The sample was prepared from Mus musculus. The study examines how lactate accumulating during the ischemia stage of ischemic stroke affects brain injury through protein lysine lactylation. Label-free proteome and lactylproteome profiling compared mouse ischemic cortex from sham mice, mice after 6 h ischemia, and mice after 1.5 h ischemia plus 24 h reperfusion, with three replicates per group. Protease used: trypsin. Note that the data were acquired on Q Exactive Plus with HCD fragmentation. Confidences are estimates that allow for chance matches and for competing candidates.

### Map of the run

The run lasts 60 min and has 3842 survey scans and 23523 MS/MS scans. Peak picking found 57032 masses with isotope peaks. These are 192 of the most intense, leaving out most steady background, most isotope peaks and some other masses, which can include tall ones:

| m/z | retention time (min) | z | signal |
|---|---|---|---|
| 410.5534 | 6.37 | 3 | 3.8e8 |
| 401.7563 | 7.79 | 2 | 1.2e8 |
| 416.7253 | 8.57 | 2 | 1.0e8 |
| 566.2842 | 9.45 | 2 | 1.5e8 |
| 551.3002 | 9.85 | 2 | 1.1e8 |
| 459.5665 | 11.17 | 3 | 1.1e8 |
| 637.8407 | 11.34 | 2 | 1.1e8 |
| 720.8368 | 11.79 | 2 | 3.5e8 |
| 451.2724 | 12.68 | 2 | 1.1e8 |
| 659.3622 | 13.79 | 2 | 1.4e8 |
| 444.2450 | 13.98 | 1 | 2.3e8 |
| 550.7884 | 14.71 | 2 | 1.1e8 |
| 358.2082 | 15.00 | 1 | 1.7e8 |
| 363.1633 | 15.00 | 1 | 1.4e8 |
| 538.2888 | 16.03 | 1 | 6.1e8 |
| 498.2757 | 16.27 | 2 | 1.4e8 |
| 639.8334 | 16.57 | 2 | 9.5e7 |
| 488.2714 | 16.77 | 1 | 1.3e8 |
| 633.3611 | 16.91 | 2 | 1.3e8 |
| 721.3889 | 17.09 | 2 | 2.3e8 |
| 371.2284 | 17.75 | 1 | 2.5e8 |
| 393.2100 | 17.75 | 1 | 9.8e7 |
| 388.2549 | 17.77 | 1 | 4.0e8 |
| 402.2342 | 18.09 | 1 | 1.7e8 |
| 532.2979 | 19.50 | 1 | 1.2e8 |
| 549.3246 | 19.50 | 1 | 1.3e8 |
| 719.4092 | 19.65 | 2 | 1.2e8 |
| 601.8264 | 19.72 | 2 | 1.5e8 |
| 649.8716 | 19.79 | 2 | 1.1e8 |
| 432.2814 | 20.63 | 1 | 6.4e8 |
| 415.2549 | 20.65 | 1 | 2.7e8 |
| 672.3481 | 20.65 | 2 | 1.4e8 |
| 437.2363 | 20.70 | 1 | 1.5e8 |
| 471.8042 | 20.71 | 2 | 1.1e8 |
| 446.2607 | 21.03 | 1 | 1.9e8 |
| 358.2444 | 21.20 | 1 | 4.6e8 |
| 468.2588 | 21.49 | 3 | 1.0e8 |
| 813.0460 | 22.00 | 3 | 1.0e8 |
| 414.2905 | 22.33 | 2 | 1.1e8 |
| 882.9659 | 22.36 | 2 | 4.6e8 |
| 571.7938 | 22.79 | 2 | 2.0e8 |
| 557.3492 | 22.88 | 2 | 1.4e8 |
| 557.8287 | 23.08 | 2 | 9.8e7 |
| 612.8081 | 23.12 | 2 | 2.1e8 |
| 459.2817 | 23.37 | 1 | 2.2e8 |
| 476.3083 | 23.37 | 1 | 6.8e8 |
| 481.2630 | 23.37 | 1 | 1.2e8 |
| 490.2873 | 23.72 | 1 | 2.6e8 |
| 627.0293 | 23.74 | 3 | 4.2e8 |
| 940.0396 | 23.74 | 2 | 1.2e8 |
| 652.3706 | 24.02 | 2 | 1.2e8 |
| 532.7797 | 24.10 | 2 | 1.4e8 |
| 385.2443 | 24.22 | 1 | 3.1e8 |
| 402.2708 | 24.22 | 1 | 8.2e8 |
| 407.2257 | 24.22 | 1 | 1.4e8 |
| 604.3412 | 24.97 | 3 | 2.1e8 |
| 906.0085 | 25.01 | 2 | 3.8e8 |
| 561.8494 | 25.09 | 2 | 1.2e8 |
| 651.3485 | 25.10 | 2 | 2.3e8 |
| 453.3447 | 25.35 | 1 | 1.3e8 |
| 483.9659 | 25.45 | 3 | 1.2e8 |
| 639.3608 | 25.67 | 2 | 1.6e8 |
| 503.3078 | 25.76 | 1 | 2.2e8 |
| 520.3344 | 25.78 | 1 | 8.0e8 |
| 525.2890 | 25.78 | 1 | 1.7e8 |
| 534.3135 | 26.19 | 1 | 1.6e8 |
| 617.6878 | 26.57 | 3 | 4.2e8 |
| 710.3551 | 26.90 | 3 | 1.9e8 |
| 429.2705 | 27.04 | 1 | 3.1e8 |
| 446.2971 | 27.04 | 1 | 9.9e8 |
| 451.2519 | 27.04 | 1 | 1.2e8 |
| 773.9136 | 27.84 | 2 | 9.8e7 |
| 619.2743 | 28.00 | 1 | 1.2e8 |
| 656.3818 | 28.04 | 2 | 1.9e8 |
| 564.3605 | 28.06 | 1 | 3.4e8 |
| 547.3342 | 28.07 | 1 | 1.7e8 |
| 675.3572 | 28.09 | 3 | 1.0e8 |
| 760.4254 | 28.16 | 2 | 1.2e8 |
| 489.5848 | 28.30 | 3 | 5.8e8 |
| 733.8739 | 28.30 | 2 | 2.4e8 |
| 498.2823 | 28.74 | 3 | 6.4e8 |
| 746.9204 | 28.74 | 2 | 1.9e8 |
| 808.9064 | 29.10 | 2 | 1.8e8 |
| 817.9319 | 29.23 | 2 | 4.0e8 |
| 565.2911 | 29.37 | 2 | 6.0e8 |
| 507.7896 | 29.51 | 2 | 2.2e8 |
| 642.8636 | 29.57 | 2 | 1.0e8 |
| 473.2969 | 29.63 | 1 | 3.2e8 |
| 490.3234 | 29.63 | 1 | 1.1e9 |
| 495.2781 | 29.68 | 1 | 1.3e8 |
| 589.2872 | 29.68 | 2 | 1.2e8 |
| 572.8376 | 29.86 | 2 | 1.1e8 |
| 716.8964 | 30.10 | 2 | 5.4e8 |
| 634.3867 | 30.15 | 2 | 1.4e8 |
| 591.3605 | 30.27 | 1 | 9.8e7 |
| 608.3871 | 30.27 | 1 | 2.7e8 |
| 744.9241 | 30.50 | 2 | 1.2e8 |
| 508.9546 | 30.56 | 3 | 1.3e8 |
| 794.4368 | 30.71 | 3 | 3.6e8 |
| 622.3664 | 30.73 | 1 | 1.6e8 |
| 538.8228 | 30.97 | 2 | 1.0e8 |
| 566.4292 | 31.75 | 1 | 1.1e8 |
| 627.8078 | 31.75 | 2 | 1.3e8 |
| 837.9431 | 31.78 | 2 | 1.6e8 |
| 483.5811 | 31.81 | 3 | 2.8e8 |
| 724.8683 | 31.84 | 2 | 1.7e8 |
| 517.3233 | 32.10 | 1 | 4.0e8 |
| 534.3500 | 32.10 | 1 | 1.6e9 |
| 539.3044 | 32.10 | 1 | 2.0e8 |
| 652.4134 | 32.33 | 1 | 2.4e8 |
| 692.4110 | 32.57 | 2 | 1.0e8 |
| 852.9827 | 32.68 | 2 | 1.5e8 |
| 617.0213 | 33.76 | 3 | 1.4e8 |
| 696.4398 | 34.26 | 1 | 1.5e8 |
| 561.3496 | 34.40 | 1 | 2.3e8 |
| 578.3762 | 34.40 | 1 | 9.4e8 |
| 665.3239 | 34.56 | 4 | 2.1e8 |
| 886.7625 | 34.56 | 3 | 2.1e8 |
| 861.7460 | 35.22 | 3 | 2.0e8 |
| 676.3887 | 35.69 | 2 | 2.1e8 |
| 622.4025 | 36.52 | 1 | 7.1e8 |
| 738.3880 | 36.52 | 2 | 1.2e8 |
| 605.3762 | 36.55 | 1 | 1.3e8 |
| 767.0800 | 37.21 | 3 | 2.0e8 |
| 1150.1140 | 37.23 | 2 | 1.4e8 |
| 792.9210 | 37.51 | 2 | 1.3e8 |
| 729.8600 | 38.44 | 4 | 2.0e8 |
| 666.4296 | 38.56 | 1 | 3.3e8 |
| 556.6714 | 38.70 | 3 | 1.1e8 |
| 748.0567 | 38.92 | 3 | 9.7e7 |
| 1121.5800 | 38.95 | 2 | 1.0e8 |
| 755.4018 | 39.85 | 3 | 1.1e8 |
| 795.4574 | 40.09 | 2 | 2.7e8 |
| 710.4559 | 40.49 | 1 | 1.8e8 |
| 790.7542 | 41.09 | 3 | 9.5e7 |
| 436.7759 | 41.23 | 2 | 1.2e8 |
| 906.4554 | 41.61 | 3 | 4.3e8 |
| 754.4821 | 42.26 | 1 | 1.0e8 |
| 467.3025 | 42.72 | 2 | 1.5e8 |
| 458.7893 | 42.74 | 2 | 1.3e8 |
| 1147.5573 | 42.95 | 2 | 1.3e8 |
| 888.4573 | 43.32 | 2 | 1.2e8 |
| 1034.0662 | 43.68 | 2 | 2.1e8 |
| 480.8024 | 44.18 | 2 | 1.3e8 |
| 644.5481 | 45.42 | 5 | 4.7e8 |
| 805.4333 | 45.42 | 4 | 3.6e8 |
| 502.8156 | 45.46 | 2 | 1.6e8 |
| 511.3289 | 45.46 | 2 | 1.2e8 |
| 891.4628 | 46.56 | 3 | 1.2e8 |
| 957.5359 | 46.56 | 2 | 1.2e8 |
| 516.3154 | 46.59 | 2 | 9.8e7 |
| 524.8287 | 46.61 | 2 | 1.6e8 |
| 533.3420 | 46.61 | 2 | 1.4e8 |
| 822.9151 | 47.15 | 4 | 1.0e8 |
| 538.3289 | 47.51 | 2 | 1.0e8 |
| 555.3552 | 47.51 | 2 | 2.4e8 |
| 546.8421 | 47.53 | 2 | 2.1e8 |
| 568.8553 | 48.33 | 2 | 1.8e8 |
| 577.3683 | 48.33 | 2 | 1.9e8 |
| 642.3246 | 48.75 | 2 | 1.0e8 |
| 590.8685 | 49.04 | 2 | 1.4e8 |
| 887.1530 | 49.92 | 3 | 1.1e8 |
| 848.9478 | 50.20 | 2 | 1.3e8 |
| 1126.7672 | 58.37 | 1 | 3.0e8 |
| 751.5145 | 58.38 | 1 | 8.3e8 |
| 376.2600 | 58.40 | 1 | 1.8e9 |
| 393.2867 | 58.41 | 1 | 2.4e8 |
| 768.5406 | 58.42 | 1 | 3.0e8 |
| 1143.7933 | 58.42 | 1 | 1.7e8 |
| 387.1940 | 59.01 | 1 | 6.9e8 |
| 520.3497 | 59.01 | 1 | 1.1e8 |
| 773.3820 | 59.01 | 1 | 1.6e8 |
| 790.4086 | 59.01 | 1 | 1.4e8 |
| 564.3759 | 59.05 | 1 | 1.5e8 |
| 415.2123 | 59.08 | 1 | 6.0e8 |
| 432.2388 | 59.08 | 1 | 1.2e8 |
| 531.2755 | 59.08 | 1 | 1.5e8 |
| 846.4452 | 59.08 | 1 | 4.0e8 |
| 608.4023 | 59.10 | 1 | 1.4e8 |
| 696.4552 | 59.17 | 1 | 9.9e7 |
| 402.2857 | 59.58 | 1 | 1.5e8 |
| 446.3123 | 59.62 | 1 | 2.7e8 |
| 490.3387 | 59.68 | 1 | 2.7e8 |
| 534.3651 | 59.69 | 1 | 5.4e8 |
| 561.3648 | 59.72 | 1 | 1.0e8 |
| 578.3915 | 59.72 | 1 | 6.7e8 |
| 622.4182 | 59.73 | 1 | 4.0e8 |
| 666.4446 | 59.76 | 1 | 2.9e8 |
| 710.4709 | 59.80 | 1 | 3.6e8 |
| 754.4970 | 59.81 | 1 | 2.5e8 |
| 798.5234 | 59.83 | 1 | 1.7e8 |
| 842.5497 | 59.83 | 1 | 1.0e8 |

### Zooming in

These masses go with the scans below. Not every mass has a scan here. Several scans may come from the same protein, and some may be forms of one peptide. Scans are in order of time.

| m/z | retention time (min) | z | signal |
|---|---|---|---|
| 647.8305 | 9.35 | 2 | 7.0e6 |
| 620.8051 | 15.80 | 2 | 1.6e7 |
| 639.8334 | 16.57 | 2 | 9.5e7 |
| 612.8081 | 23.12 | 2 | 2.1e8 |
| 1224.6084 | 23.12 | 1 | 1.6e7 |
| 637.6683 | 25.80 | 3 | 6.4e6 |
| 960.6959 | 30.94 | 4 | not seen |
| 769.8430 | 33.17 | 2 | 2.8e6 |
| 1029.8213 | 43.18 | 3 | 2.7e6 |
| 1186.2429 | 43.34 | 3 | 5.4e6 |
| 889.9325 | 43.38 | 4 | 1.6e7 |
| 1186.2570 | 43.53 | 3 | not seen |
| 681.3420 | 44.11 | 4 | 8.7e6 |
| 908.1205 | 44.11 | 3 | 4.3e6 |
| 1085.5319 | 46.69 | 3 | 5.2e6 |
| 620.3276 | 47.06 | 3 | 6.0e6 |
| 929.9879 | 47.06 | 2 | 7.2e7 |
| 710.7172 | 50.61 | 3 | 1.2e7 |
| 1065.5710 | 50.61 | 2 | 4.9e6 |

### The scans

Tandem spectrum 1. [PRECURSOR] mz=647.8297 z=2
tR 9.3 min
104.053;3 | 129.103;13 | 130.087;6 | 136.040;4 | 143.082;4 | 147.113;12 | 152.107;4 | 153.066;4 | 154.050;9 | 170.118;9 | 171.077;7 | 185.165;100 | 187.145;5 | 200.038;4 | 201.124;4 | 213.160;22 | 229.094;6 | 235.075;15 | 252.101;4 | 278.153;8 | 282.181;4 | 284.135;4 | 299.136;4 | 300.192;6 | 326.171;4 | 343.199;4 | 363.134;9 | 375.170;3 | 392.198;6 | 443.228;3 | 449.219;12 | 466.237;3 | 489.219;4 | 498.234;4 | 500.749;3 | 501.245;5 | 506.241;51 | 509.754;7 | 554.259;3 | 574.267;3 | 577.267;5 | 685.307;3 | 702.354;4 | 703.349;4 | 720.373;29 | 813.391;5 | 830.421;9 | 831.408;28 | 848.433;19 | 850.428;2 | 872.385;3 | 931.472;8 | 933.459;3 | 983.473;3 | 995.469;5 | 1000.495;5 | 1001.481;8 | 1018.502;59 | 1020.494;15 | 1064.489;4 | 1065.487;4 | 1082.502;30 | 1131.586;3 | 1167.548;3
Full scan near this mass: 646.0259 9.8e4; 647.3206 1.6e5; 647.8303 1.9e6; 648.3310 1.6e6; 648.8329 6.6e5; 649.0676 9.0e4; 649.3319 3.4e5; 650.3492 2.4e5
Possible peptides:
1) VISM[Oxidation]QK[hydroxyisobutyryl]GGNMK (0.90)
Peak annotations: {"imm M": 104.05, "y_1-H2O": 129.10, "y_1-NH3": 130.09, "y_1": 147.11, "a_2": 185.17, "int. IS": 201.12, "b_2": 213.16, "int. GGN": 229.09, "int. SM[Oxidation]": 235.08, "y_2": 278.15, "b_3-H2O": 282.18, "b_3": 300.19, "int. QK[hydroxyisobutyryl]": 343.20, "int. SM[Oxidation]Q": 363.13, "y_3-NH3": 375.17, "y_3": 392.20, "b_8-H2O^2+": 443.23, "y_4": 449.22, "y_8-CH4SO^2+": 466.24, "y_8^2+": 498.23, "b_9-NH3^2+": 500.75, "y_5": 506.24, "int. SM[Oxidation]QK[hydroxyisobutyryl]": 577.27, "y_6-NH3": 703.35, "y_6": 720.37, "y_7-NH3": 831.41, "y_7": 848.43, "y_8-CH4SO": 931.47, "y_8": 995.47, "y_9-CH4SO": 1018.50, "y_9-H2O": 1064.49, "y_9-H2O isotope": 1065.49, "y_9": 1082.50, "y_10-CH4SO": 1131.59}

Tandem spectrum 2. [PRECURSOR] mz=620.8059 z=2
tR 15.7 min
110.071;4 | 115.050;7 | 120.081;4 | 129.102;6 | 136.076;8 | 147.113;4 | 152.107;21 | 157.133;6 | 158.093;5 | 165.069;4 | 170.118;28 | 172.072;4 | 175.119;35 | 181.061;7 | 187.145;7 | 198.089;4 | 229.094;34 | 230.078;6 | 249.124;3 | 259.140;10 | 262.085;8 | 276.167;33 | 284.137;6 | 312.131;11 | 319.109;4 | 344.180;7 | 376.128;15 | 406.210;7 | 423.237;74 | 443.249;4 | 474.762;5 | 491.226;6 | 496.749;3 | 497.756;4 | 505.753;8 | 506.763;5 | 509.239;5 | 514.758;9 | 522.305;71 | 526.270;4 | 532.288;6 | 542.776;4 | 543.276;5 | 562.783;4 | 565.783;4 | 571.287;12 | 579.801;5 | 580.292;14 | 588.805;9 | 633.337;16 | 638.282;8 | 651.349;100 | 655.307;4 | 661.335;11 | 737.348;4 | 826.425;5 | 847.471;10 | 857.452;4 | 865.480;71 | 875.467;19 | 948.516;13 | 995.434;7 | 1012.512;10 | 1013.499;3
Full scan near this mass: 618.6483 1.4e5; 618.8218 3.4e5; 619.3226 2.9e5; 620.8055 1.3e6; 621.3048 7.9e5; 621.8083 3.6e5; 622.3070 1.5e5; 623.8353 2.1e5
Possible peptides:
1) GGNM[Oxidation]K[hydroxyisobutyryl]EVFTR (0.90)
Peak annotations: {"b_2": 115.05, "imm F": 120.08, "y_1-NH3": 158.09, "int. GN": 172.07, "y_1": 175.12, "b_3": 229.09, "int. FT": 249.12, "y_2-NH3": 259.14, "int. NM[Oxidation]": 262.09, "y_2": 276.17, "b_4-CH4SO": 312.13, "int. GNM[Oxidation]": 319.11, "int. K[hydroxyisobutyryl]E": 344.18, "b_4": 376.13, "y_3-NH3": 406.21, "y_3": 423.24, "int. K[hydroxyisobutyryl]EV": 443.25, "y_7-CH4SO^2+": 474.76, "y_7-H2O^2+": 497.76, "y_7^2+": 506.76, "y_4": 522.31, "prec-CH4SO^2+": 588.81, "y_5-H2O": 633.34, "y_5": 651.35, "b_6-CH4SO": 655.31, "y_6-H2O": 847.47, "y_6": 865.48, "y_7-CH4SO": 948.52, "y_7": 1012.51}

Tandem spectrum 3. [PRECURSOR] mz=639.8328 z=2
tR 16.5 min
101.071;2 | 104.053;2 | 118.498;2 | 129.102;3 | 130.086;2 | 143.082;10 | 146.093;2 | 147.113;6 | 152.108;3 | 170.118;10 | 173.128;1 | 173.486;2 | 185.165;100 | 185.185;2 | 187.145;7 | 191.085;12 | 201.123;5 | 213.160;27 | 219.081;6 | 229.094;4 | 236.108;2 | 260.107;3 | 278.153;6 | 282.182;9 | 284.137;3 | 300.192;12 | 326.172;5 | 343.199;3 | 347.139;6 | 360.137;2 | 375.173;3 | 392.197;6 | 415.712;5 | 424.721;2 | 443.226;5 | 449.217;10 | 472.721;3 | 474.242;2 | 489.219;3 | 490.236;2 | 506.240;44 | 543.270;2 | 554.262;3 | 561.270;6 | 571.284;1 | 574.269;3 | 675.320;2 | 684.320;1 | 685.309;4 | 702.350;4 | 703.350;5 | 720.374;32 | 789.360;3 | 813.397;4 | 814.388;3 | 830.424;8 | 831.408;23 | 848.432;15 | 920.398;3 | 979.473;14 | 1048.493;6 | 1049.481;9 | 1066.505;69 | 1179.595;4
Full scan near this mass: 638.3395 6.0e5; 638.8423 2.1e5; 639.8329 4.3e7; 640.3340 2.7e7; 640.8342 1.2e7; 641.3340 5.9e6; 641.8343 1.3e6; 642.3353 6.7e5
Compared with scan 1, this peptide measures about 15.99 Da lighter. Recurring here: scan 1's b_3, y_1, y_2, y_3, y_4, y_5, y_6 and y_7. Moved by the same mass, divided by the ion's charge: scan 1's y_8 to 979.47, y_8^2+ to 490.24, y_9 to 1066.51.
Possible peptides:
1) VISMQK[hydroxyisobutyryl]GGNMK (0.90)
Peak annotations: {"imm Q": 101.07, "imm M": 104.05, "y_1-H2O": 129.10, "y_1-NH3": 130.09, "y_1": 147.11, "int. IS-CO": 173.13, "a_2": 185.17, "int. SM-CO": 191.09, "int. IS": 201.12, "b_2": 213.16, "int. SM": 219.08, "int. GGN": 229.09, "int. MQ": 260.11, "y_2": 278.15, "b_3-H2O": 282.18, "b_3": 300.19, "int. QK[hydroxyisobutyryl]": 343.20, "int. SMQ": 347.14, "int. GGNM": 360.14, "y_3-NH3": 375.17, "y_3": 392.20, "y_7^2+": 424.72, "int. K[hydroxyisobutyryl]GGN": 443.23, "y_4": 449.22, "int. MQK[hydroxyisobutyryl]": 474.24, "y_5-NH3": 489.22, "y_8^2+": 490.24, "y_5": 506.24, "int. SMQK[hydroxyisobutyryl]": 561.27, "y_6-NH3": 703.35, "y_6": 720.37, "y_7-NH3": 831.41, "y_7": 848.43, "y_8": 979.47, "y_9-H2O": 1048.49, "y_9-NH3": 1049.48, "y_9": 1066.51, "y_10": 1179.60}

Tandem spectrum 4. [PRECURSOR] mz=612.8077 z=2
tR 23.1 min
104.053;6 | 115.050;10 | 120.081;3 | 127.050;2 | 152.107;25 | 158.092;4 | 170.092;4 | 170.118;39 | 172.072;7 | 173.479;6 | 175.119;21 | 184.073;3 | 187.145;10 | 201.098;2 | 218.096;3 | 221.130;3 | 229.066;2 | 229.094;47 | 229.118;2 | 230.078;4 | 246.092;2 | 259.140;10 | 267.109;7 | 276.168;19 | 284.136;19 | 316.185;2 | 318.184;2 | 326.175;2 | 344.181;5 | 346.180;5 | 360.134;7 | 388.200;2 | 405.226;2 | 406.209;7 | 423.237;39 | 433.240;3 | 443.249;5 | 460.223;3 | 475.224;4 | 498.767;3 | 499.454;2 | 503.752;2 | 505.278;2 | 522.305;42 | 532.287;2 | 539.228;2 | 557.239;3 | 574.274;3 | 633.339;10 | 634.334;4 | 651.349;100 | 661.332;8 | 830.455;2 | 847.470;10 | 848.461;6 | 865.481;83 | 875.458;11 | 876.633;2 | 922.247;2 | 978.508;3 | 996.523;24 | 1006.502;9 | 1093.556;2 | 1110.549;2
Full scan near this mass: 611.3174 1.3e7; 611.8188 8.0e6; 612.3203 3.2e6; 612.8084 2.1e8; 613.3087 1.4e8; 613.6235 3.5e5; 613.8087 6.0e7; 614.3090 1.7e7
Against scan 2, the neutral mass is about 16.00 Da lighter. Recurring here: scan 2's b_2, b_3, y_1, y_2, y_3, y_4, y_5 and y_6. Shifted by that mass, divided by the ion's charge: scan 2's b_4 to 360.13, y_7 to 996.52, y_7^2+ to 498.77.
Possible peptides:
1) GGNMK[hydroxyisobutyryl]EVFTR (0.90)
Peak annotations: {"imm M": 104.05, "b_2": 115.05, "imm F": 120.08, "y_1-NH3": 158.09, "int. GN": 172.07, "y_1": 175.12, "a_3": 201.10, "int. NM-CO": 218.10, "b_3": 229.09, "int. EV": 229.12, "int. NM": 246.09, "y_2-NH3": 259.14, "y_2": 276.17, "int. K[hydroxyisobutyryl]E-CO": 316.19, "int. MK[hydroxyisobutyryl]-CO": 318.18, "y_5^2+": 326.18, "int. K[hydroxyisobutyryl]E": 344.18, "int. MK[hydroxyisobutyryl]": 346.18, "b_4": 360.13, "y_3-H2O": 405.23, "y_3-NH3": 406.21, "y_3": 423.24, "y_6^2+": 433.24, "int. K[hydroxyisobutyryl]EV": 443.25, "int. NMK[hydroxyisobutyryl]": 460.22, "b_8^2+": 475.22, "y_7^2+": 498.77, "y_4-NH3": 505.28, "y_4": 522.31, "b_5-NH3": 557.24, "y_5-H2O": 633.34, "y_5": 651.35, "y_6-H2O": 847.47, "y_6-NH3": 848.46, "y_6": 865.48, "y_7-H2O": 978.51, "y_7": 996.52}

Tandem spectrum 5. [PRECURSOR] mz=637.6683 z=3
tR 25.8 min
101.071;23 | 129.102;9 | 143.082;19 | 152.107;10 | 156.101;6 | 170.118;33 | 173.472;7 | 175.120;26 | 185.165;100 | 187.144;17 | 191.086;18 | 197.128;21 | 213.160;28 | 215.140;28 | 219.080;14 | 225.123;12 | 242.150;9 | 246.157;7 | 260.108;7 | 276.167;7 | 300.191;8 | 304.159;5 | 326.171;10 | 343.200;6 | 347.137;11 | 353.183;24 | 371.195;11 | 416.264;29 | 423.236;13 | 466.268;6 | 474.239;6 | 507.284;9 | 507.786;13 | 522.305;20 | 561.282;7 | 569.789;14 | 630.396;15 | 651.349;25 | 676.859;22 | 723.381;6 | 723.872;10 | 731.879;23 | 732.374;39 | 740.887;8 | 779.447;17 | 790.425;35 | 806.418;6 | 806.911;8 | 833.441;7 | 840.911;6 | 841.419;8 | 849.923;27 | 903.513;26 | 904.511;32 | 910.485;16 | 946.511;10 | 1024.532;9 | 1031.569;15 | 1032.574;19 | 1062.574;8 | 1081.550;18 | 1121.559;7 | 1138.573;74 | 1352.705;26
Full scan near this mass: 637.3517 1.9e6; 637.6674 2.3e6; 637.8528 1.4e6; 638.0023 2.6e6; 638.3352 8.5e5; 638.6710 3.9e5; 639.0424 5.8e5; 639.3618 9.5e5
Relative to scan 3, this peptide measures about 632.33 Da heavier. The peaks in common include scan 3's b_2 and b_3. Shifted by that mass: scan 3's y_1 to 779.45 (y_6 here), y_2 to 910.49 (y_7 here), y_3 to 1024.53 (y_8 here), y_4 to 1081.55 (y_9 here), y_5 to 1138.57 (y_10 here).
Possible peptides:
1) VISMQK[hydroxyisobutyryl]GGNMKEVFTR (0.90)
Peak annotations: {"imm Q": 101.07, "y_1": 175.12, "a_2": 185.17, "int. SM-CO": 191.09, "b_2": 213.16, "int. SM": 219.08, "int. MQ": 260.11, "y_2": 276.17, "b_3": 300.19, "int. QK[hydroxyisobutyryl]": 343.20, "int. SMQ": 347.14, "y_3": 423.24, "int. MQK[hydroxyisobutyryl]": 474.24, "y_4": 522.31, "y_10-NH3^2+": 561.28, "y_10^2+": 569.79, "y_5": 651.35, "y_11^2+": 676.86, "y_12-H2O^2+": 731.88, "y_12-NH3^2+": 732.37, "y_12^2+": 740.89, "y_6": 779.45, "y_14-H2O^2+": 840.91, "y_14-NH3^2+": 841.42, "y_14^2+": 849.92, "y_7": 910.49, "y_8": 1024.53, "y_9": 1081.55, "y_10-NH3": 1121.56, "y_10": 1138.57, "y_11": 1352.71}

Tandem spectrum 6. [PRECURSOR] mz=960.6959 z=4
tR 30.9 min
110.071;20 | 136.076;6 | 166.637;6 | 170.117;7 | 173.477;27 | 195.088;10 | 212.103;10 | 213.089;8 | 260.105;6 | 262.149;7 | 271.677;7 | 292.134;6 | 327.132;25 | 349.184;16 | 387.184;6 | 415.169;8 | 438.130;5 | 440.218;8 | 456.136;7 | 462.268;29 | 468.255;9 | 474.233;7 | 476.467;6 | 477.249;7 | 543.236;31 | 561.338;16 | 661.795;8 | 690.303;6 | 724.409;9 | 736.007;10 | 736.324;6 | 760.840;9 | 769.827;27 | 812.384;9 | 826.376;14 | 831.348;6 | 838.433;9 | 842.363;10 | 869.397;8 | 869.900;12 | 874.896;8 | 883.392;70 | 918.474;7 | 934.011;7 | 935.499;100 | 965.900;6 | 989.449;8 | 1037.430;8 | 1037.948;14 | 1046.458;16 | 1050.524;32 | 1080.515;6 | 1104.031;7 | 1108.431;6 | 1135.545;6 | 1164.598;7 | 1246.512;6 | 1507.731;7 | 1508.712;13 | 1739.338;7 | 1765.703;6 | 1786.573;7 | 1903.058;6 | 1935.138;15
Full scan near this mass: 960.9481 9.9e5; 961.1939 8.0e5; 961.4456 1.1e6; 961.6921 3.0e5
Possible peptides:
1) HGGYQPSDEHK[hydroxyisobutyryl]TDLNPDNLQGGDDLDPNYVLSSR (0.90)
Peak annotations: {"imm H": 110.07, "imm Y": 136.08, "b_2": 195.09, "int. NP": 212.10, "int. PD": 213.09, "y_2": 262.15, "int. NPD": 327.13, "y_3": 349.18, "b_4": 415.17, "int. DLNP": 440.22, "y_4": 462.27, "y_8^2+": 468.26, "int. PNYV": 474.23, "b_5": 543.24, "y_5": 561.34, "b_11^2+": 661.80, "y_6": 724.41, "b_13^2+": 769.83, "b_14^2+": 826.38, "y_7": 838.43, "b_15-NH3^2+": 874.90, "b_15^2+": 883.39, "y_8-NH3": 918.47, "y_8": 935.50, "b_17^2+": 989.45, "b_18-H2O^2+": 1037.43, "b_18-NH3^2+": 1037.95, "b_18^2+": 1046.46, "y_9": 1050.52, "b_10": 1108.43, "y_14": 1507.73}

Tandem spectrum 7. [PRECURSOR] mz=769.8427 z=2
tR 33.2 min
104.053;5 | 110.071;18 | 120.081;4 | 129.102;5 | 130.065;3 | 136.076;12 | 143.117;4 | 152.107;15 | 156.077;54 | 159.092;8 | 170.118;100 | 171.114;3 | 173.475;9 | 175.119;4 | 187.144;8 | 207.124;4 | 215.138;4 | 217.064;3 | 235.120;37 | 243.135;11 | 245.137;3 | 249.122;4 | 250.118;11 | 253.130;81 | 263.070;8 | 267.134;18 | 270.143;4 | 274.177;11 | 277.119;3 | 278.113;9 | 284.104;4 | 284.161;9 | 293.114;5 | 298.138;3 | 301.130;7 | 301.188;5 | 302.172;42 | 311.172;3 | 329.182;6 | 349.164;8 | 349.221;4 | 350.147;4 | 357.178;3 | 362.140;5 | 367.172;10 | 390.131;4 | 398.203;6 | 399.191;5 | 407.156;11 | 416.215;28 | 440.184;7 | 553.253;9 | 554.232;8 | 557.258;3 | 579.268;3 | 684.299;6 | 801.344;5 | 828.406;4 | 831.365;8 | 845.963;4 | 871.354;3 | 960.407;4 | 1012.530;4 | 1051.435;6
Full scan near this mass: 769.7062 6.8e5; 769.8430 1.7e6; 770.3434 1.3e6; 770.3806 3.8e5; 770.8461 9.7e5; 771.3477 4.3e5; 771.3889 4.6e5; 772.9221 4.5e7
Possible peptides:
1) SK[hydroxyisobutyryl]NYEFMWNPH (0.90)
Peak annotations: {"imm M": 104.05, "imm H": 110.07, "imm F": 120.08, "imm Y": 136.08, "y_1": 156.08, "imm W": 159.09, "y_2-H2O": 235.12, "int. EF-CO": 249.12, "int. NY-CO": 250.12, "y_2": 253.13, "a_2": 274.18, "int. EF": 277.12, "int. NY": 278.11, "b_2-H2O": 284.16, "int. YE": 293.11, "int. WN": 301.13, "int. K[hydroxyisobutyryl]N-CO": 301.19, "b_2": 302.17, "int. K[hydroxyisobutyryl]N": 329.18, "y_3-H2O": 349.16, "y_3-NH3": 350.15, "y_3": 367.17, "b_3-H2O": 398.20, "b_3-NH3": 399.19, "int. NYE": 407.16, "b_3": 416.22, "int. YEF": 440.18, "y_4": 553.25, "y_5": 684.30, "y_6": 831.37, "y_7": 960.41}

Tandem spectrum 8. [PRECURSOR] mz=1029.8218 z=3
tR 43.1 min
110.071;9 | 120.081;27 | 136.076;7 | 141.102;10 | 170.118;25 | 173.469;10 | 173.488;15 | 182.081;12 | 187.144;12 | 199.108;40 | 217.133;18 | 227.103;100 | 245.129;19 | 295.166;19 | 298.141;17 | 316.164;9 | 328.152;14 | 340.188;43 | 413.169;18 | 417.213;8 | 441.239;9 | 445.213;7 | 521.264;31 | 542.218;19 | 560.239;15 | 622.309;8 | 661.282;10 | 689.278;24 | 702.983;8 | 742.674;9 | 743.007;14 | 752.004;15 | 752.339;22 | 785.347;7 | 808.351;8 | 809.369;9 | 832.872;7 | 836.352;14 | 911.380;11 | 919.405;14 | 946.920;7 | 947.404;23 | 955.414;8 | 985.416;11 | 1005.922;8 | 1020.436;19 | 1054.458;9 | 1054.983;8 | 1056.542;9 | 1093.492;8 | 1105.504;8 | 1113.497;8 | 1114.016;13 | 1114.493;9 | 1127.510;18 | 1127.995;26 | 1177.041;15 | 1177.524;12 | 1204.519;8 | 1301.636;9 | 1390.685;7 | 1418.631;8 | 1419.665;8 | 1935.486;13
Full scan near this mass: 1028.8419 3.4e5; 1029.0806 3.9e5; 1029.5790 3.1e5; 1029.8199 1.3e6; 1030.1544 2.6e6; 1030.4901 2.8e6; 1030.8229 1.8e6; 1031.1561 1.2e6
Possible peptides:
1) FPAEDEFPDLSSHNNHMAK[hydroxyisobutyryl]VLTPELY (0.90)
Peak annotations: {"imm H": 110.07, "imm F": 120.08, "imm Y": 136.08, "y_1": 182.08, "a_2": 217.13, "b_2": 245.13, "y_2": 295.17, "int. PAE": 298.14, "b_3": 316.16, "int. TPE": 328.15, "int. PEL": 340.19, "int. PAED": 413.17, "a_4": 417.21, "int. LTPE": 441.24, "b_4": 445.21, "y_4": 521.26, "b_5-H2O": 542.22, "b_5": 560.24, "y_5": 622.31, "a_6": 661.28, "b_6": 689.28, "b_14-NH3^2+": 785.35, "a_7": 808.35, "b_7": 836.35, "b_16^2+": 919.41, "b_18^2+": 1020.44, "b_19^2+": 1127.51, "b_20^2+": 1177.04}

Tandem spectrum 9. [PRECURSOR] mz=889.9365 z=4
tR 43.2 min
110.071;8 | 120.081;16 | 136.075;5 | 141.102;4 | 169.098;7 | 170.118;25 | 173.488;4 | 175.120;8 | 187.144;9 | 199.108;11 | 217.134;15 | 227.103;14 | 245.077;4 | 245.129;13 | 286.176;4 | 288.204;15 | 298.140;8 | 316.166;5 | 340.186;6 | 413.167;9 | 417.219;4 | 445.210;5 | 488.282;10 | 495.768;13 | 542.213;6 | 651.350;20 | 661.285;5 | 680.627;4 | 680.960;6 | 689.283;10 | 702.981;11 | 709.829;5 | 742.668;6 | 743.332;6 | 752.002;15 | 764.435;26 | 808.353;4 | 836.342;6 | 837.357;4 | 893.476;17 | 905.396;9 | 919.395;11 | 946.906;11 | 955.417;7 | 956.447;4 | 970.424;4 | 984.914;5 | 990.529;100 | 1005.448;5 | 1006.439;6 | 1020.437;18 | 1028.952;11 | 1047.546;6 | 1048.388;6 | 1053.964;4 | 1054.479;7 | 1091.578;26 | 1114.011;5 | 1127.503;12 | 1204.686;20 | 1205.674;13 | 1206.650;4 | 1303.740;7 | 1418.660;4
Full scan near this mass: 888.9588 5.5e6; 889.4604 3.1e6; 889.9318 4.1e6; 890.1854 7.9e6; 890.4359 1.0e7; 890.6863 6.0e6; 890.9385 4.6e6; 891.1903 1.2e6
Compared with scan 8, the neutral mass is about 469.27 Da heavier. Shared peaks include that scan's b_2, b_3, b_4, b_6, b_7, b_16^2+, b_18^2+ and b_19^2+. Moved by the same mass: scan 8's y_1 to 651.35 (y_5 here), y_2 to 764.44 (y_6 here), y_4 to 990.53 (y_8 here), y_5 to 1091.58 (y_9 here).
Possible peptides:
1) FPAEDEFPDLSSHNNHMAK[hydroxyisobutyryl]VLTPELYAELR (0.90)
Peak annotations: {"imm H": 110.07, "imm F": 120.08, "imm Y": 136.08, "int. PA-CO": 141.10, "int. PA": 169.10, "y_1": 175.12, "int. TP": 199.11, "a_2": 217.13, "int. PE": 227.10, "int. ED": 245.08, "b_2": 245.13, "int. AK[hydroxyisobutyryl]": 286.18, "y_2": 288.20, "int. PAE": 298.14, "b_3": 316.17, "int. PEL": 340.19, "int. PAED": 413.17, "int. MAK[hydroxyisobutyryl]": 417.22, "b_4": 445.21, "y_4": 488.28, "y_8^2+": 495.77, "int. PAEDE": 542.21, "y_5": 651.35, "a_6": 661.29, "b_18^3+": 680.63, "b_18^3+ isotope": 680.96, "b_6": 689.28, "b_19^3+": 752.00, "y_6": 764.44, "a_7": 808.35, "b_7": 836.34, "y_7": 893.48, "b_16^2+": 919.40, "b_17^2+": 984.91, "y_8": 990.53, "b_18^2+": 1020.44, "y_9": 1091.58, "b_19^2+": 1127.50, "y_11": 1303.74}

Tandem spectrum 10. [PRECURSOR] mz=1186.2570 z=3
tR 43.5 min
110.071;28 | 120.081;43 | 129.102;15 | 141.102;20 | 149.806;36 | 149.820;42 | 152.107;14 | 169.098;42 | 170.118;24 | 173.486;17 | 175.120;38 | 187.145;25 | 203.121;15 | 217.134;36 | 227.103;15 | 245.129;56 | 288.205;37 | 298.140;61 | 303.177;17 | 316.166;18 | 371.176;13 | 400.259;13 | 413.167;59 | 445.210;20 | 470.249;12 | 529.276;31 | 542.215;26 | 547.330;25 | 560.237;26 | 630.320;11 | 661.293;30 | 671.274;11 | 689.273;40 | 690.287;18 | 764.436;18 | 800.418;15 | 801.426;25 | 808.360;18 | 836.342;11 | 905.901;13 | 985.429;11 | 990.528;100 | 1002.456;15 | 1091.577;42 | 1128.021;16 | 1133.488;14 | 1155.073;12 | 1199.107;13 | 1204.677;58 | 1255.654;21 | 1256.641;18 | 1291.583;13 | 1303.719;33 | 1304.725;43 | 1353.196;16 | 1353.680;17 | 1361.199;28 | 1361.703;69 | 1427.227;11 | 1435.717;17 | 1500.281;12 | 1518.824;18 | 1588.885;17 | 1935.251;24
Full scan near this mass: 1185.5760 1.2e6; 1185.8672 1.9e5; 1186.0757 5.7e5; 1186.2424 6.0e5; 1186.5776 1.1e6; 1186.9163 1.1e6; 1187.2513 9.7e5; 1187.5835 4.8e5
Same neutral mass as scan 9, in a different charge state and at about the same time. Shared peaks include that scan's b_6, b_7, y_1, y_2, y_6, y_8, y_9 and y_11.
Possible peptides:
1) FPAEDEFPDLSSHNNHMAK[hydroxyisobutyryl]VLTPELYAELR (0.80)
Peak annotations: {"imm H": 110.07, "imm F": 120.08, "int. PA-CO": 141.10, "int. PA": 169.10, "y_1": 175.12, "a_2": 217.13, "int. PE": 227.10, "b_2": 245.13, "y_2": 288.21, "int. PAE": 298.14, "b_3": 316.17, "int. PAED": 413.17, "b_4": 445.21, "b_5-H2O": 542.22, "b_5": 560.24, "b_6-H2O": 671.27, "b_6": 689.27, "y_6": 764.44, "b_7": 836.34, "y_8": 990.53, "y_9": 1091.58, "y_19^2+": 1155.07, "y_10": 1204.68, "y_11": 1303.72, "y_11 isotope": 1304.73, "y_23^2+": 1361.20, "y_23^2+ isotope": 1361.70, "y_13": 1588.89}

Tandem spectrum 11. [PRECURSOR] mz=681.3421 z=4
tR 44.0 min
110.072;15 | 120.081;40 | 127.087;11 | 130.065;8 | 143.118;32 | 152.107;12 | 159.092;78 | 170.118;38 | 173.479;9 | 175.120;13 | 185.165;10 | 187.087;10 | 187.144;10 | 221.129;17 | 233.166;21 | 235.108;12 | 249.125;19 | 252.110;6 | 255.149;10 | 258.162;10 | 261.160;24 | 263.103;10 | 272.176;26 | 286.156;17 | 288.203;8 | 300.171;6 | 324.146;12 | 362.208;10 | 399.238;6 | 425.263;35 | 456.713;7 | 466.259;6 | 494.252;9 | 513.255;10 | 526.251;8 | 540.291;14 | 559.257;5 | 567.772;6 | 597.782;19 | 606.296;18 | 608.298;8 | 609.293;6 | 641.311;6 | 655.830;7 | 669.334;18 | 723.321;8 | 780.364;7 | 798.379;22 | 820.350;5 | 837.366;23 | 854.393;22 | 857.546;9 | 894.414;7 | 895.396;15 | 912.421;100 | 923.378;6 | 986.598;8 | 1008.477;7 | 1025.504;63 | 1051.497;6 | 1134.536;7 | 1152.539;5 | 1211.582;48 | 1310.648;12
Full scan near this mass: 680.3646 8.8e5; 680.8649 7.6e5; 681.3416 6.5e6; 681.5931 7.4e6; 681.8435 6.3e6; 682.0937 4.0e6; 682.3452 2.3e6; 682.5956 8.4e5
Possible peptides:
1) GIWHNDNK[hydroxyisobutyryl]TFLVWINEEDHLR (0.90)
Peak annotations: {"imm H": 110.07, "imm F": 120.08, "a_2": 143.12, "imm W": 159.09, "y_1": 175.12, "int. TF-CO": 221.13, "int. FL-CO": 233.17, "int. TF": 249.13, "int. HN": 252.11, "int. VW-CO": 258.16, "int. FL": 261.16, "int. IW-CO": 272.18, "int. VW": 286.16, "y_2": 288.20, "int. IW": 300.17, "int. WH": 324.15, "int. TFL": 362.21, "int. LVW": 399.24, "y_3": 425.26, "y_7^2+": 456.71, "a_4": 466.26, "b_4": 494.25, "y_8^2+": 513.26, "b_8^2+": 526.25, "y_4": 540.29, "b_9-H2O^2+": 567.77, "y_9-NH3^2+": 597.78, "y_9^2+": 606.30, "b_5": 608.30, "b_10-H2O^2+": 641.31, "y_10^2+": 655.83, "y_5": 669.33, "b_6": 723.32, "y_6-H2O": 780.36, "y_6": 798.38, "b_7": 837.37, "y_7-H2O": 894.41, "y_7-NH3": 895.40, "y_7": 912.42, "y_8-NH3": 1008.48, "y_8": 1025.50, "b_8": 1051.50, "b_9-H2O": 1134.54, "b_9": 1152.54, "y_9": 1211.58, "y_10": 1310.65}

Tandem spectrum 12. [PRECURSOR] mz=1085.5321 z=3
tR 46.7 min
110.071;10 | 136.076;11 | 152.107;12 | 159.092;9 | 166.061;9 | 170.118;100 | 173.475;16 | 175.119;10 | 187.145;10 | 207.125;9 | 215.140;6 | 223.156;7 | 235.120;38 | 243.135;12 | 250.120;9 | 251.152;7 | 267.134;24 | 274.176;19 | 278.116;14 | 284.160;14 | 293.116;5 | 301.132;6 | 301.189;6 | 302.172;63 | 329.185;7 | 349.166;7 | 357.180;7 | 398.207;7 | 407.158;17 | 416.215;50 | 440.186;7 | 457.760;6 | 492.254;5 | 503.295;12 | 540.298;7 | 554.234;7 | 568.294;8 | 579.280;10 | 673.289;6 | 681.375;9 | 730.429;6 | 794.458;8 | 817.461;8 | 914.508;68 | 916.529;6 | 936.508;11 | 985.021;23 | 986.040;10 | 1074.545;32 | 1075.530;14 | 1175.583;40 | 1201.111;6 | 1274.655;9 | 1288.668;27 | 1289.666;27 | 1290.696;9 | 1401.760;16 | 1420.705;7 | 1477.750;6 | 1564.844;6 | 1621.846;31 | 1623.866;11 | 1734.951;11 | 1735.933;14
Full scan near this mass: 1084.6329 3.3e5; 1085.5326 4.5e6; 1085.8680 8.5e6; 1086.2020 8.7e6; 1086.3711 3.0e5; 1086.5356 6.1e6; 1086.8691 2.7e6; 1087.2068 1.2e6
Possible peptides:
1) SK[hydroxyisobutyryl]NYEFMWNPHLGYILTC[Carbamidomethyl]PSNLGTGLR (0.90)
Peak annotations: {"imm H": 110.07, "imm Y": 136.08, "imm W": 159.09, "y_1": 175.12, "int. LT-CO": 187.15, "int. PH-CO": 207.13, "int. LT": 215.14, "int. HL-CO": 223.16, "int. PH": 235.12, "int. NY-CO": 250.12, "int. HL": 251.15, "a_2": 274.18, "int. NY": 278.12, "b_2-H2O": 284.16, "int. YE": 293.12, "int. WN": 301.13, "int. K[hydroxyisobutyryl]N-CO": 301.19, "b_2": 302.17, "int. K[hydroxyisobutyryl]N": 329.19, "int. NPH": 349.17, "b_3-H2O": 398.21, "int. NYE": 407.16, "b_3": 416.22, "int. YEF": 440.19, "y_9^2+": 457.76, "y_5": 503.30, "int. PHLGY": 568.29, "b_4": 579.28, "int. PHLGYI": 681.38, "y_7": 730.43, "y_8": 817.46, "y_9": 914.51, "y_17^2+": 936.51, "y_18^2+": 985.02, "y_10": 1074.55, "y_11": 1175.58, "y_12": 1288.67, "y_12 isotope": 1289.67, "y_13": 1401.76, "y_14": 1564.84, "y_15": 1621.85, "y_16": 1734.95}

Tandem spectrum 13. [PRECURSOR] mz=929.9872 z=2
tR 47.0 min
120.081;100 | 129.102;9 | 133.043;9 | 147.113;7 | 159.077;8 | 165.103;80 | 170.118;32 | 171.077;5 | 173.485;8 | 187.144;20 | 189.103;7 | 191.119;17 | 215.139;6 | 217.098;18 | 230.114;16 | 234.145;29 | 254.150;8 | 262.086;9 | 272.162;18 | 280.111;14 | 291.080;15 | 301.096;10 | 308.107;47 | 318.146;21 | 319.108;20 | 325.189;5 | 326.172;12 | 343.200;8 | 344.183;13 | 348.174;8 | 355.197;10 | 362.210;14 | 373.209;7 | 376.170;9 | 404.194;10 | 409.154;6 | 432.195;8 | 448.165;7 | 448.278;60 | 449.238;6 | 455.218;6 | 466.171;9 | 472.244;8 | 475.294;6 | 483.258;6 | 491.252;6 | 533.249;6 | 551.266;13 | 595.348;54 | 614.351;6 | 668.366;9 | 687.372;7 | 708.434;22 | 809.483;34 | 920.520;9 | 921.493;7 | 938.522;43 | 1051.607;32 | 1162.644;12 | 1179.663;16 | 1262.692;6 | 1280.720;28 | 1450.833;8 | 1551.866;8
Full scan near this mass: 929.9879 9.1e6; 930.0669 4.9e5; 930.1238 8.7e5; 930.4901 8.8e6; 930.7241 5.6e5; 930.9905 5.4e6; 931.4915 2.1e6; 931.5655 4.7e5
Possible peptides:
1) FC[Carbamidomethyl]TGLTQIETLFK[hydroxyisobutyryl]SK (0.90)
Peak annotations: {"imm F": 120.08, "y_1-H2O": 129.10, "imm C(cam)": 133.04, "y_1": 147.11, "int. TG": 159.08, "int. LT-CO": 187.14, "int. LT": 215.14, "int. TQ": 230.11, "y_2": 234.15, "int. TGL-H2O": 254.15, "int. C[Carbamidomethyl]T": 262.09, "int. TGL": 272.16, "a_2": 280.11, "int. C[Carbamidomethyl]TG-H2O": 301.10, "b_2": 308.11, "int. C[Carbamidomethyl]TG": 319.11, "int. LTQ-H2O": 325.19, "int. IET-H2O": 326.17, "int. LTQ": 343.20, "int. IET": 344.18, "int. FK[hydroxyisobutyryl]": 362.21, "int. TGLT": 373.21, "b_3": 409.15, "int. C[Carbamidomethyl]TGL": 432.20, "b_4-H2O": 448.17, "y_3": 448.28, "int. FK[hydroxyisobutyryl]S": 449.24, "b_4": 466.17, "int. TQIE": 472.24, "int. LFK[hydroxyisobutyryl]": 475.29, "int. ETLF": 491.25, "y_4": 595.35, "y_5": 708.43, "y_6": 809.48, "y_7-H2O": 920.52, "y_7-NH3": 921.49, "y_7": 938.52, "y_8": 1051.61, "y_9-NH3": 1162.64, "y_9": 1179.66, "y_10-H2O": 1262.69, "y_10": 1280.72, "y_12": 1450.83, "y_13": 1551.87}

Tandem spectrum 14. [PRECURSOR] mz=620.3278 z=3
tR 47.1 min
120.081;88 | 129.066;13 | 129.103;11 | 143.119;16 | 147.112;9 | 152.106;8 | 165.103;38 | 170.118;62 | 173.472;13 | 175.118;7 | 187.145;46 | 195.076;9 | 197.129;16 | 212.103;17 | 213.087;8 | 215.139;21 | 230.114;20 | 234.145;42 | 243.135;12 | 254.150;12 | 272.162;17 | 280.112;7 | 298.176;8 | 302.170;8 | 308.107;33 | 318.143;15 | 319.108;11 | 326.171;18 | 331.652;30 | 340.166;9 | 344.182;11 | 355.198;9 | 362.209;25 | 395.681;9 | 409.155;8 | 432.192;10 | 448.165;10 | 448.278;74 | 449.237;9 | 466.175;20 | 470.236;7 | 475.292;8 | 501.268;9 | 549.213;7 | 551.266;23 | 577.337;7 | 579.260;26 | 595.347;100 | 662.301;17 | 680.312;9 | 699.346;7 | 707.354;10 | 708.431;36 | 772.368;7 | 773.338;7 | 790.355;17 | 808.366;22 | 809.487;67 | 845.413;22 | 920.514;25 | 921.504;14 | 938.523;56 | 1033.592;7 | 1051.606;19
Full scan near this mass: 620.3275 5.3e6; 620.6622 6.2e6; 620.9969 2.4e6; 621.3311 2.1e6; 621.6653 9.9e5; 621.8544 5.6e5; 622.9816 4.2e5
The same neutral mass as scan 13, in a different charge state and at about the same time. Recurring here: that scan's y_1, y_2, y_3, y_4, y_5, y_6, y_7 and y_8.
Possible peptides:
1) FC[Carbamidomethyl]TGLTQIETLFK[hydroxyisobutyryl]SK (0.90)
Peak annotations: {"imm F": 120.08, "y_1-H2O": 129.10, "y_1": 147.11, "int. LT-CO": 187.15, "int. LT-H2O": 197.13, "int. TQ-H2O": 212.10, "int. LT": 215.14, "int. TQ": 230.11, "y_2": 234.15, "int. IE": 243.14, "int. TGL-H2O": 254.15, "int. TGL": 272.16, "a_2": 280.11, "y_4^2+": 298.18, "int. K[hydroxyisobutyryl]S": 302.17, "b_2": 308.11, "int. C[Carbamidomethyl]TG": 319.11, "int. IET-H2O": 326.17, "int. IET": 344.18, "int. FK[hydroxyisobutyryl]": 362.21, "b_3": 409.16, "int. C[Carbamidomethyl]TGL": 432.19, "b_4-H2O": 448.17, "y_3": 448.28, "b_4": 466.18, "int. LFK[hydroxyisobutyryl]": 475.29, "a_5": 551.27, "y_4-H2O": 577.34, "b_5": 579.26, "y_4": 595.35, "b_6-H2O": 662.30, "b_6": 680.31, "y_5": 708.43, "b_7-H2O": 790.36, "b_7": 808.37, "y_6": 809.49, "y_7-H2O": 920.51, "y_7-NH3": 921.50, "y_7": 938.52, "y_8-H2O": 1033.59, "y_8": 1051.61}

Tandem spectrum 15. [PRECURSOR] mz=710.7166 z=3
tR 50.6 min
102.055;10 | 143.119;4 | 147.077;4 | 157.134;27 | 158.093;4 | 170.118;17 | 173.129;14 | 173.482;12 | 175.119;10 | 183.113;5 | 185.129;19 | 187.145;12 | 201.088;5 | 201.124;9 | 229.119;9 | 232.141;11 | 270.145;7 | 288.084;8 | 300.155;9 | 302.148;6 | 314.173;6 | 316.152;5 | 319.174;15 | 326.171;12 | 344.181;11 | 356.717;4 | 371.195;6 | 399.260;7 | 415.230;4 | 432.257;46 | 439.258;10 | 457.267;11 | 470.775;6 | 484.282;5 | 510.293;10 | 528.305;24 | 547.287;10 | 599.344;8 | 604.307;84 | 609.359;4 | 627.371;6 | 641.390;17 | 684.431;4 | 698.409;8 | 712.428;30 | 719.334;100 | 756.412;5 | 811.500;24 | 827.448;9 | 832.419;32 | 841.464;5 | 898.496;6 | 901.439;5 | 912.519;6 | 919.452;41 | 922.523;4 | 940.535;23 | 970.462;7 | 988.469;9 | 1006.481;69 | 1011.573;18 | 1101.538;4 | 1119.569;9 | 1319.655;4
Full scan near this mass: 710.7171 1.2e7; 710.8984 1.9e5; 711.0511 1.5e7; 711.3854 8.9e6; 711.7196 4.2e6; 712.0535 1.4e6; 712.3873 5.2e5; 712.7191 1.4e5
Possible peptides:
1) AIEK[hydroxyisobutyryl]LAVEALSSLDGDLSGR (0.90)
Peak annotations: {"imm E": 102.06, "a_2": 157.13, "y_1-NH3": 158.09, "int. LS-CO": 173.13, "y_1": 175.12, "int. LS-H2O": 183.11, "b_2": 185.13, "int. EA": 201.09, "int. LS": 201.12, "int. VE": 229.12, "y_2": 232.14, "int. DGD": 288.08, "int. AVE": 300.16, "y_3-NH3": 302.15, "b_3": 314.17, "int. SLD": 316.15, "y_3": 319.17, "int. EK[hydroxyisobutyryl]-H2O": 326.17, "int. EK[hydroxyisobutyryl]": 344.18, "b_6^2+": 356.72, "int. AVEA": 371.20, "int. K[hydroxyisobutyryl]LA": 399.26, "y_4-NH3": 415.23, "y_4": 432.26, "int. IEK[hydroxyisobutyryl]-H2O": 439.26, "int. IEK[hydroxyisobutyryl]": 457.27, "b_8^2+": 470.78, "b_4-H2O": 510.29, "b_4": 528.31, "y_5": 547.29, "y_6": 604.31, "b_5": 641.39, "a_6": 684.43, "b_6": 712.43, "y_7": 719.33, "b_7": 811.50, "y_8": 832.42, "y_9-H2O": 901.44, "y_9": 919.45, "b_8-H2O": 922.52, "b_8": 940.54, "y_10-H2O": 988.47, "y_10": 1006.48, "b_9": 1011.57, "y_11": 1119.57, "y_13": 1319.66}

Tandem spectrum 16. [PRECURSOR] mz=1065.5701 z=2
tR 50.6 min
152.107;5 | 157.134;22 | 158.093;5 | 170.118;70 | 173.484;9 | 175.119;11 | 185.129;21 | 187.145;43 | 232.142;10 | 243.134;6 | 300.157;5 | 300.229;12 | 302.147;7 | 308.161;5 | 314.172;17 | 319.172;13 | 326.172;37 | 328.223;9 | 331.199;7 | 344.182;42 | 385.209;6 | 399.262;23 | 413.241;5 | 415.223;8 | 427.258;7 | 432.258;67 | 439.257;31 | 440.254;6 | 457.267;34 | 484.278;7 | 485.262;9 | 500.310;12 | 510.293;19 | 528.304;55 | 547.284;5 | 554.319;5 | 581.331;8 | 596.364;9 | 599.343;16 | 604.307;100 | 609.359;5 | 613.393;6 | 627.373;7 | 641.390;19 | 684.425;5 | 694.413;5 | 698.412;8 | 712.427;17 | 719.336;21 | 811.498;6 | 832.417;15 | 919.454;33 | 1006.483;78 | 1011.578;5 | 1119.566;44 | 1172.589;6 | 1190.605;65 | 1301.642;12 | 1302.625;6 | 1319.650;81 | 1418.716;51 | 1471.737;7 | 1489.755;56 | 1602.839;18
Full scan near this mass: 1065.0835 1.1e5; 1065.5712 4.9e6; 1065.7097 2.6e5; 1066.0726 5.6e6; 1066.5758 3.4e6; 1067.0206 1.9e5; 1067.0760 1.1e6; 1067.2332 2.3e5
Same neutral mass as scan 15, in a different charge state and at about the same time. Shared peaks include scan 15's y_5, y_6, y_7, y_8, y_9, y_10, y_11 and y_13.
Possible peptides:
1) AIEK[hydroxyisobutyryl]LAVEALSSLDGDLSGR (0.90)
Peak annotations: {"a_2": 157.13, "y_1-NH3": 158.09, "y_1": 175.12, "b_2": 185.13, "y_2": 232.14, "int. IE": 243.13, "int. AVE": 300.16, "int. K[hydroxyisobutyryl]L-CO": 300.23, "y_3-NH3": 302.15, "b_3": 314.17, "y_3": 319.17, "int. EK[hydroxyisobutyryl]-H2O": 326.17, "int. K[hydroxyisobutyryl]L": 328.22, "int. EK[hydroxyisobutyryl]": 344.18, "int. K[hydroxyisobutyryl]LA": 399.26, "int. LAVE": 413.24, "y_4": 432.26, "int. IEK[hydroxyisobutyryl]-H2O": 439.26, "int. IEK[hydroxyisobutyryl]": 457.27, "a_4": 500.31, "b_4-H2O": 510.29, "b_4": 528.30, "y_5": 547.28, "b_10-NH3^2+": 554.32, "y_6": 604.31, "a_5": 613.39, "b_5": 641.39, "b_6-H2O": 694.41, "b_6": 712.43, "y_7": 719.34, "b_7": 811.50, "y_8": 832.42, "y_9": 919.45, "y_10": 1006.48, "b_9": 1011.58, "y_11": 1119.57, "y_12-H2O": 1172.59, "y_12": 1190.61, "y_13-H2O": 1301.64, "y_13-NH3": 1302.63, "y_13": 1319.65, "y_14": 1418.72, "y_15-H2O": 1471.74, "y_15": 1489.76, "y_16": 1602.84}

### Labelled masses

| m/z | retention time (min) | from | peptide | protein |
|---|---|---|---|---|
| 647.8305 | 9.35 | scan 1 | VISM[Oxidation]QK[hydroxyisobutyryl]GGNMK | Ckb |
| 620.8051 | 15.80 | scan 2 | GGNM[Oxidation]K[hydroxyisobutyryl]EVFTR | Ckb |
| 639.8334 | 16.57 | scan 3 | VISMQK[hydroxyisobutyryl]GGNMK | Ckb |
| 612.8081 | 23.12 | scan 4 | GGNMK[hydroxyisobutyryl]EVFTR | Ckb |
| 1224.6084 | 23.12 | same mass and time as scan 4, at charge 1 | GGNMK[hydroxyisobutyryl]EVFTR | Ckb |
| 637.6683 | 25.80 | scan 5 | VISMQK[hydroxyisobutyryl]GGNMKEVFTR | Ckb |
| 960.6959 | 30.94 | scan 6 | HGGYQPSDEHK[hydroxyisobutyryl]TDLNPDNLQGGDDLDPNYVLSSR | Ckb |
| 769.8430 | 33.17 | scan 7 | SK[hydroxyisobutyryl]NYEFMWNPH | Ckb |
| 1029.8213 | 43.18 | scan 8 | FPAEDEFPDLSSHNNHMAK[hydroxyisobutyryl]VLTPELY | Ckb |
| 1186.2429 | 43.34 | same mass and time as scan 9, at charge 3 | FPAEDEFPDLSSHNNHMAK[hydroxyisobutyryl]VLTPELYAELR | Ckb |
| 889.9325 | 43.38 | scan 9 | FPAEDEFPDLSSHNNHMAK[hydroxyisobutyryl]VLTPELYAELR | Ckb |
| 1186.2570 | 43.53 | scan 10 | FPAEDEFPDLSSHNNHMAK[hydroxyisobutyryl]VLTPELYAELR (uncertain) | Ckb, if the peptide is right |
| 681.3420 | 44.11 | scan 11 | GIWHNDNK[hydroxyisobutyryl]TFLVWINEEDHLR | Ckb |
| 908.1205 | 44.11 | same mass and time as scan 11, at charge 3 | GIWHNDNK[hydroxyisobutyryl]TFLVWINEEDHLR | Ckb |
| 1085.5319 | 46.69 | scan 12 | SK[hydroxyisobutyryl]NYEFMWNPHLGYILTC[Carbamidomethyl]PSNLGTGLR | Ckb |
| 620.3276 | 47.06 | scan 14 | FC[Carbamidomethyl]TGLTQIETLFK[hydroxyisobutyryl]SK | Ckb |
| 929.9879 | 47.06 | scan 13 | FC[Carbamidomethyl]TGLTQIETLFK[hydroxyisobutyryl]SK | Ckb |
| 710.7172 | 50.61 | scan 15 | AIEK[hydroxyisobutyryl]LAVEALSSLDGDLSGR | Ckb |
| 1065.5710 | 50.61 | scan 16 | AIEK[hydroxyisobutyryl]LAVEALSSLDGDLSGR | Ckb |

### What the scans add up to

- Scans 1, 2, 3, 4, 5, 6, 7, 8, 9, 11, 12, 13, 14, 15 and 16: 11 peptides of Creatine kinase B-type (Ckb, Q04447). These scans cover residues 14-43, 97-130, 153-172 and 216-292 of its 381 residues. Scan 10 may belong here too.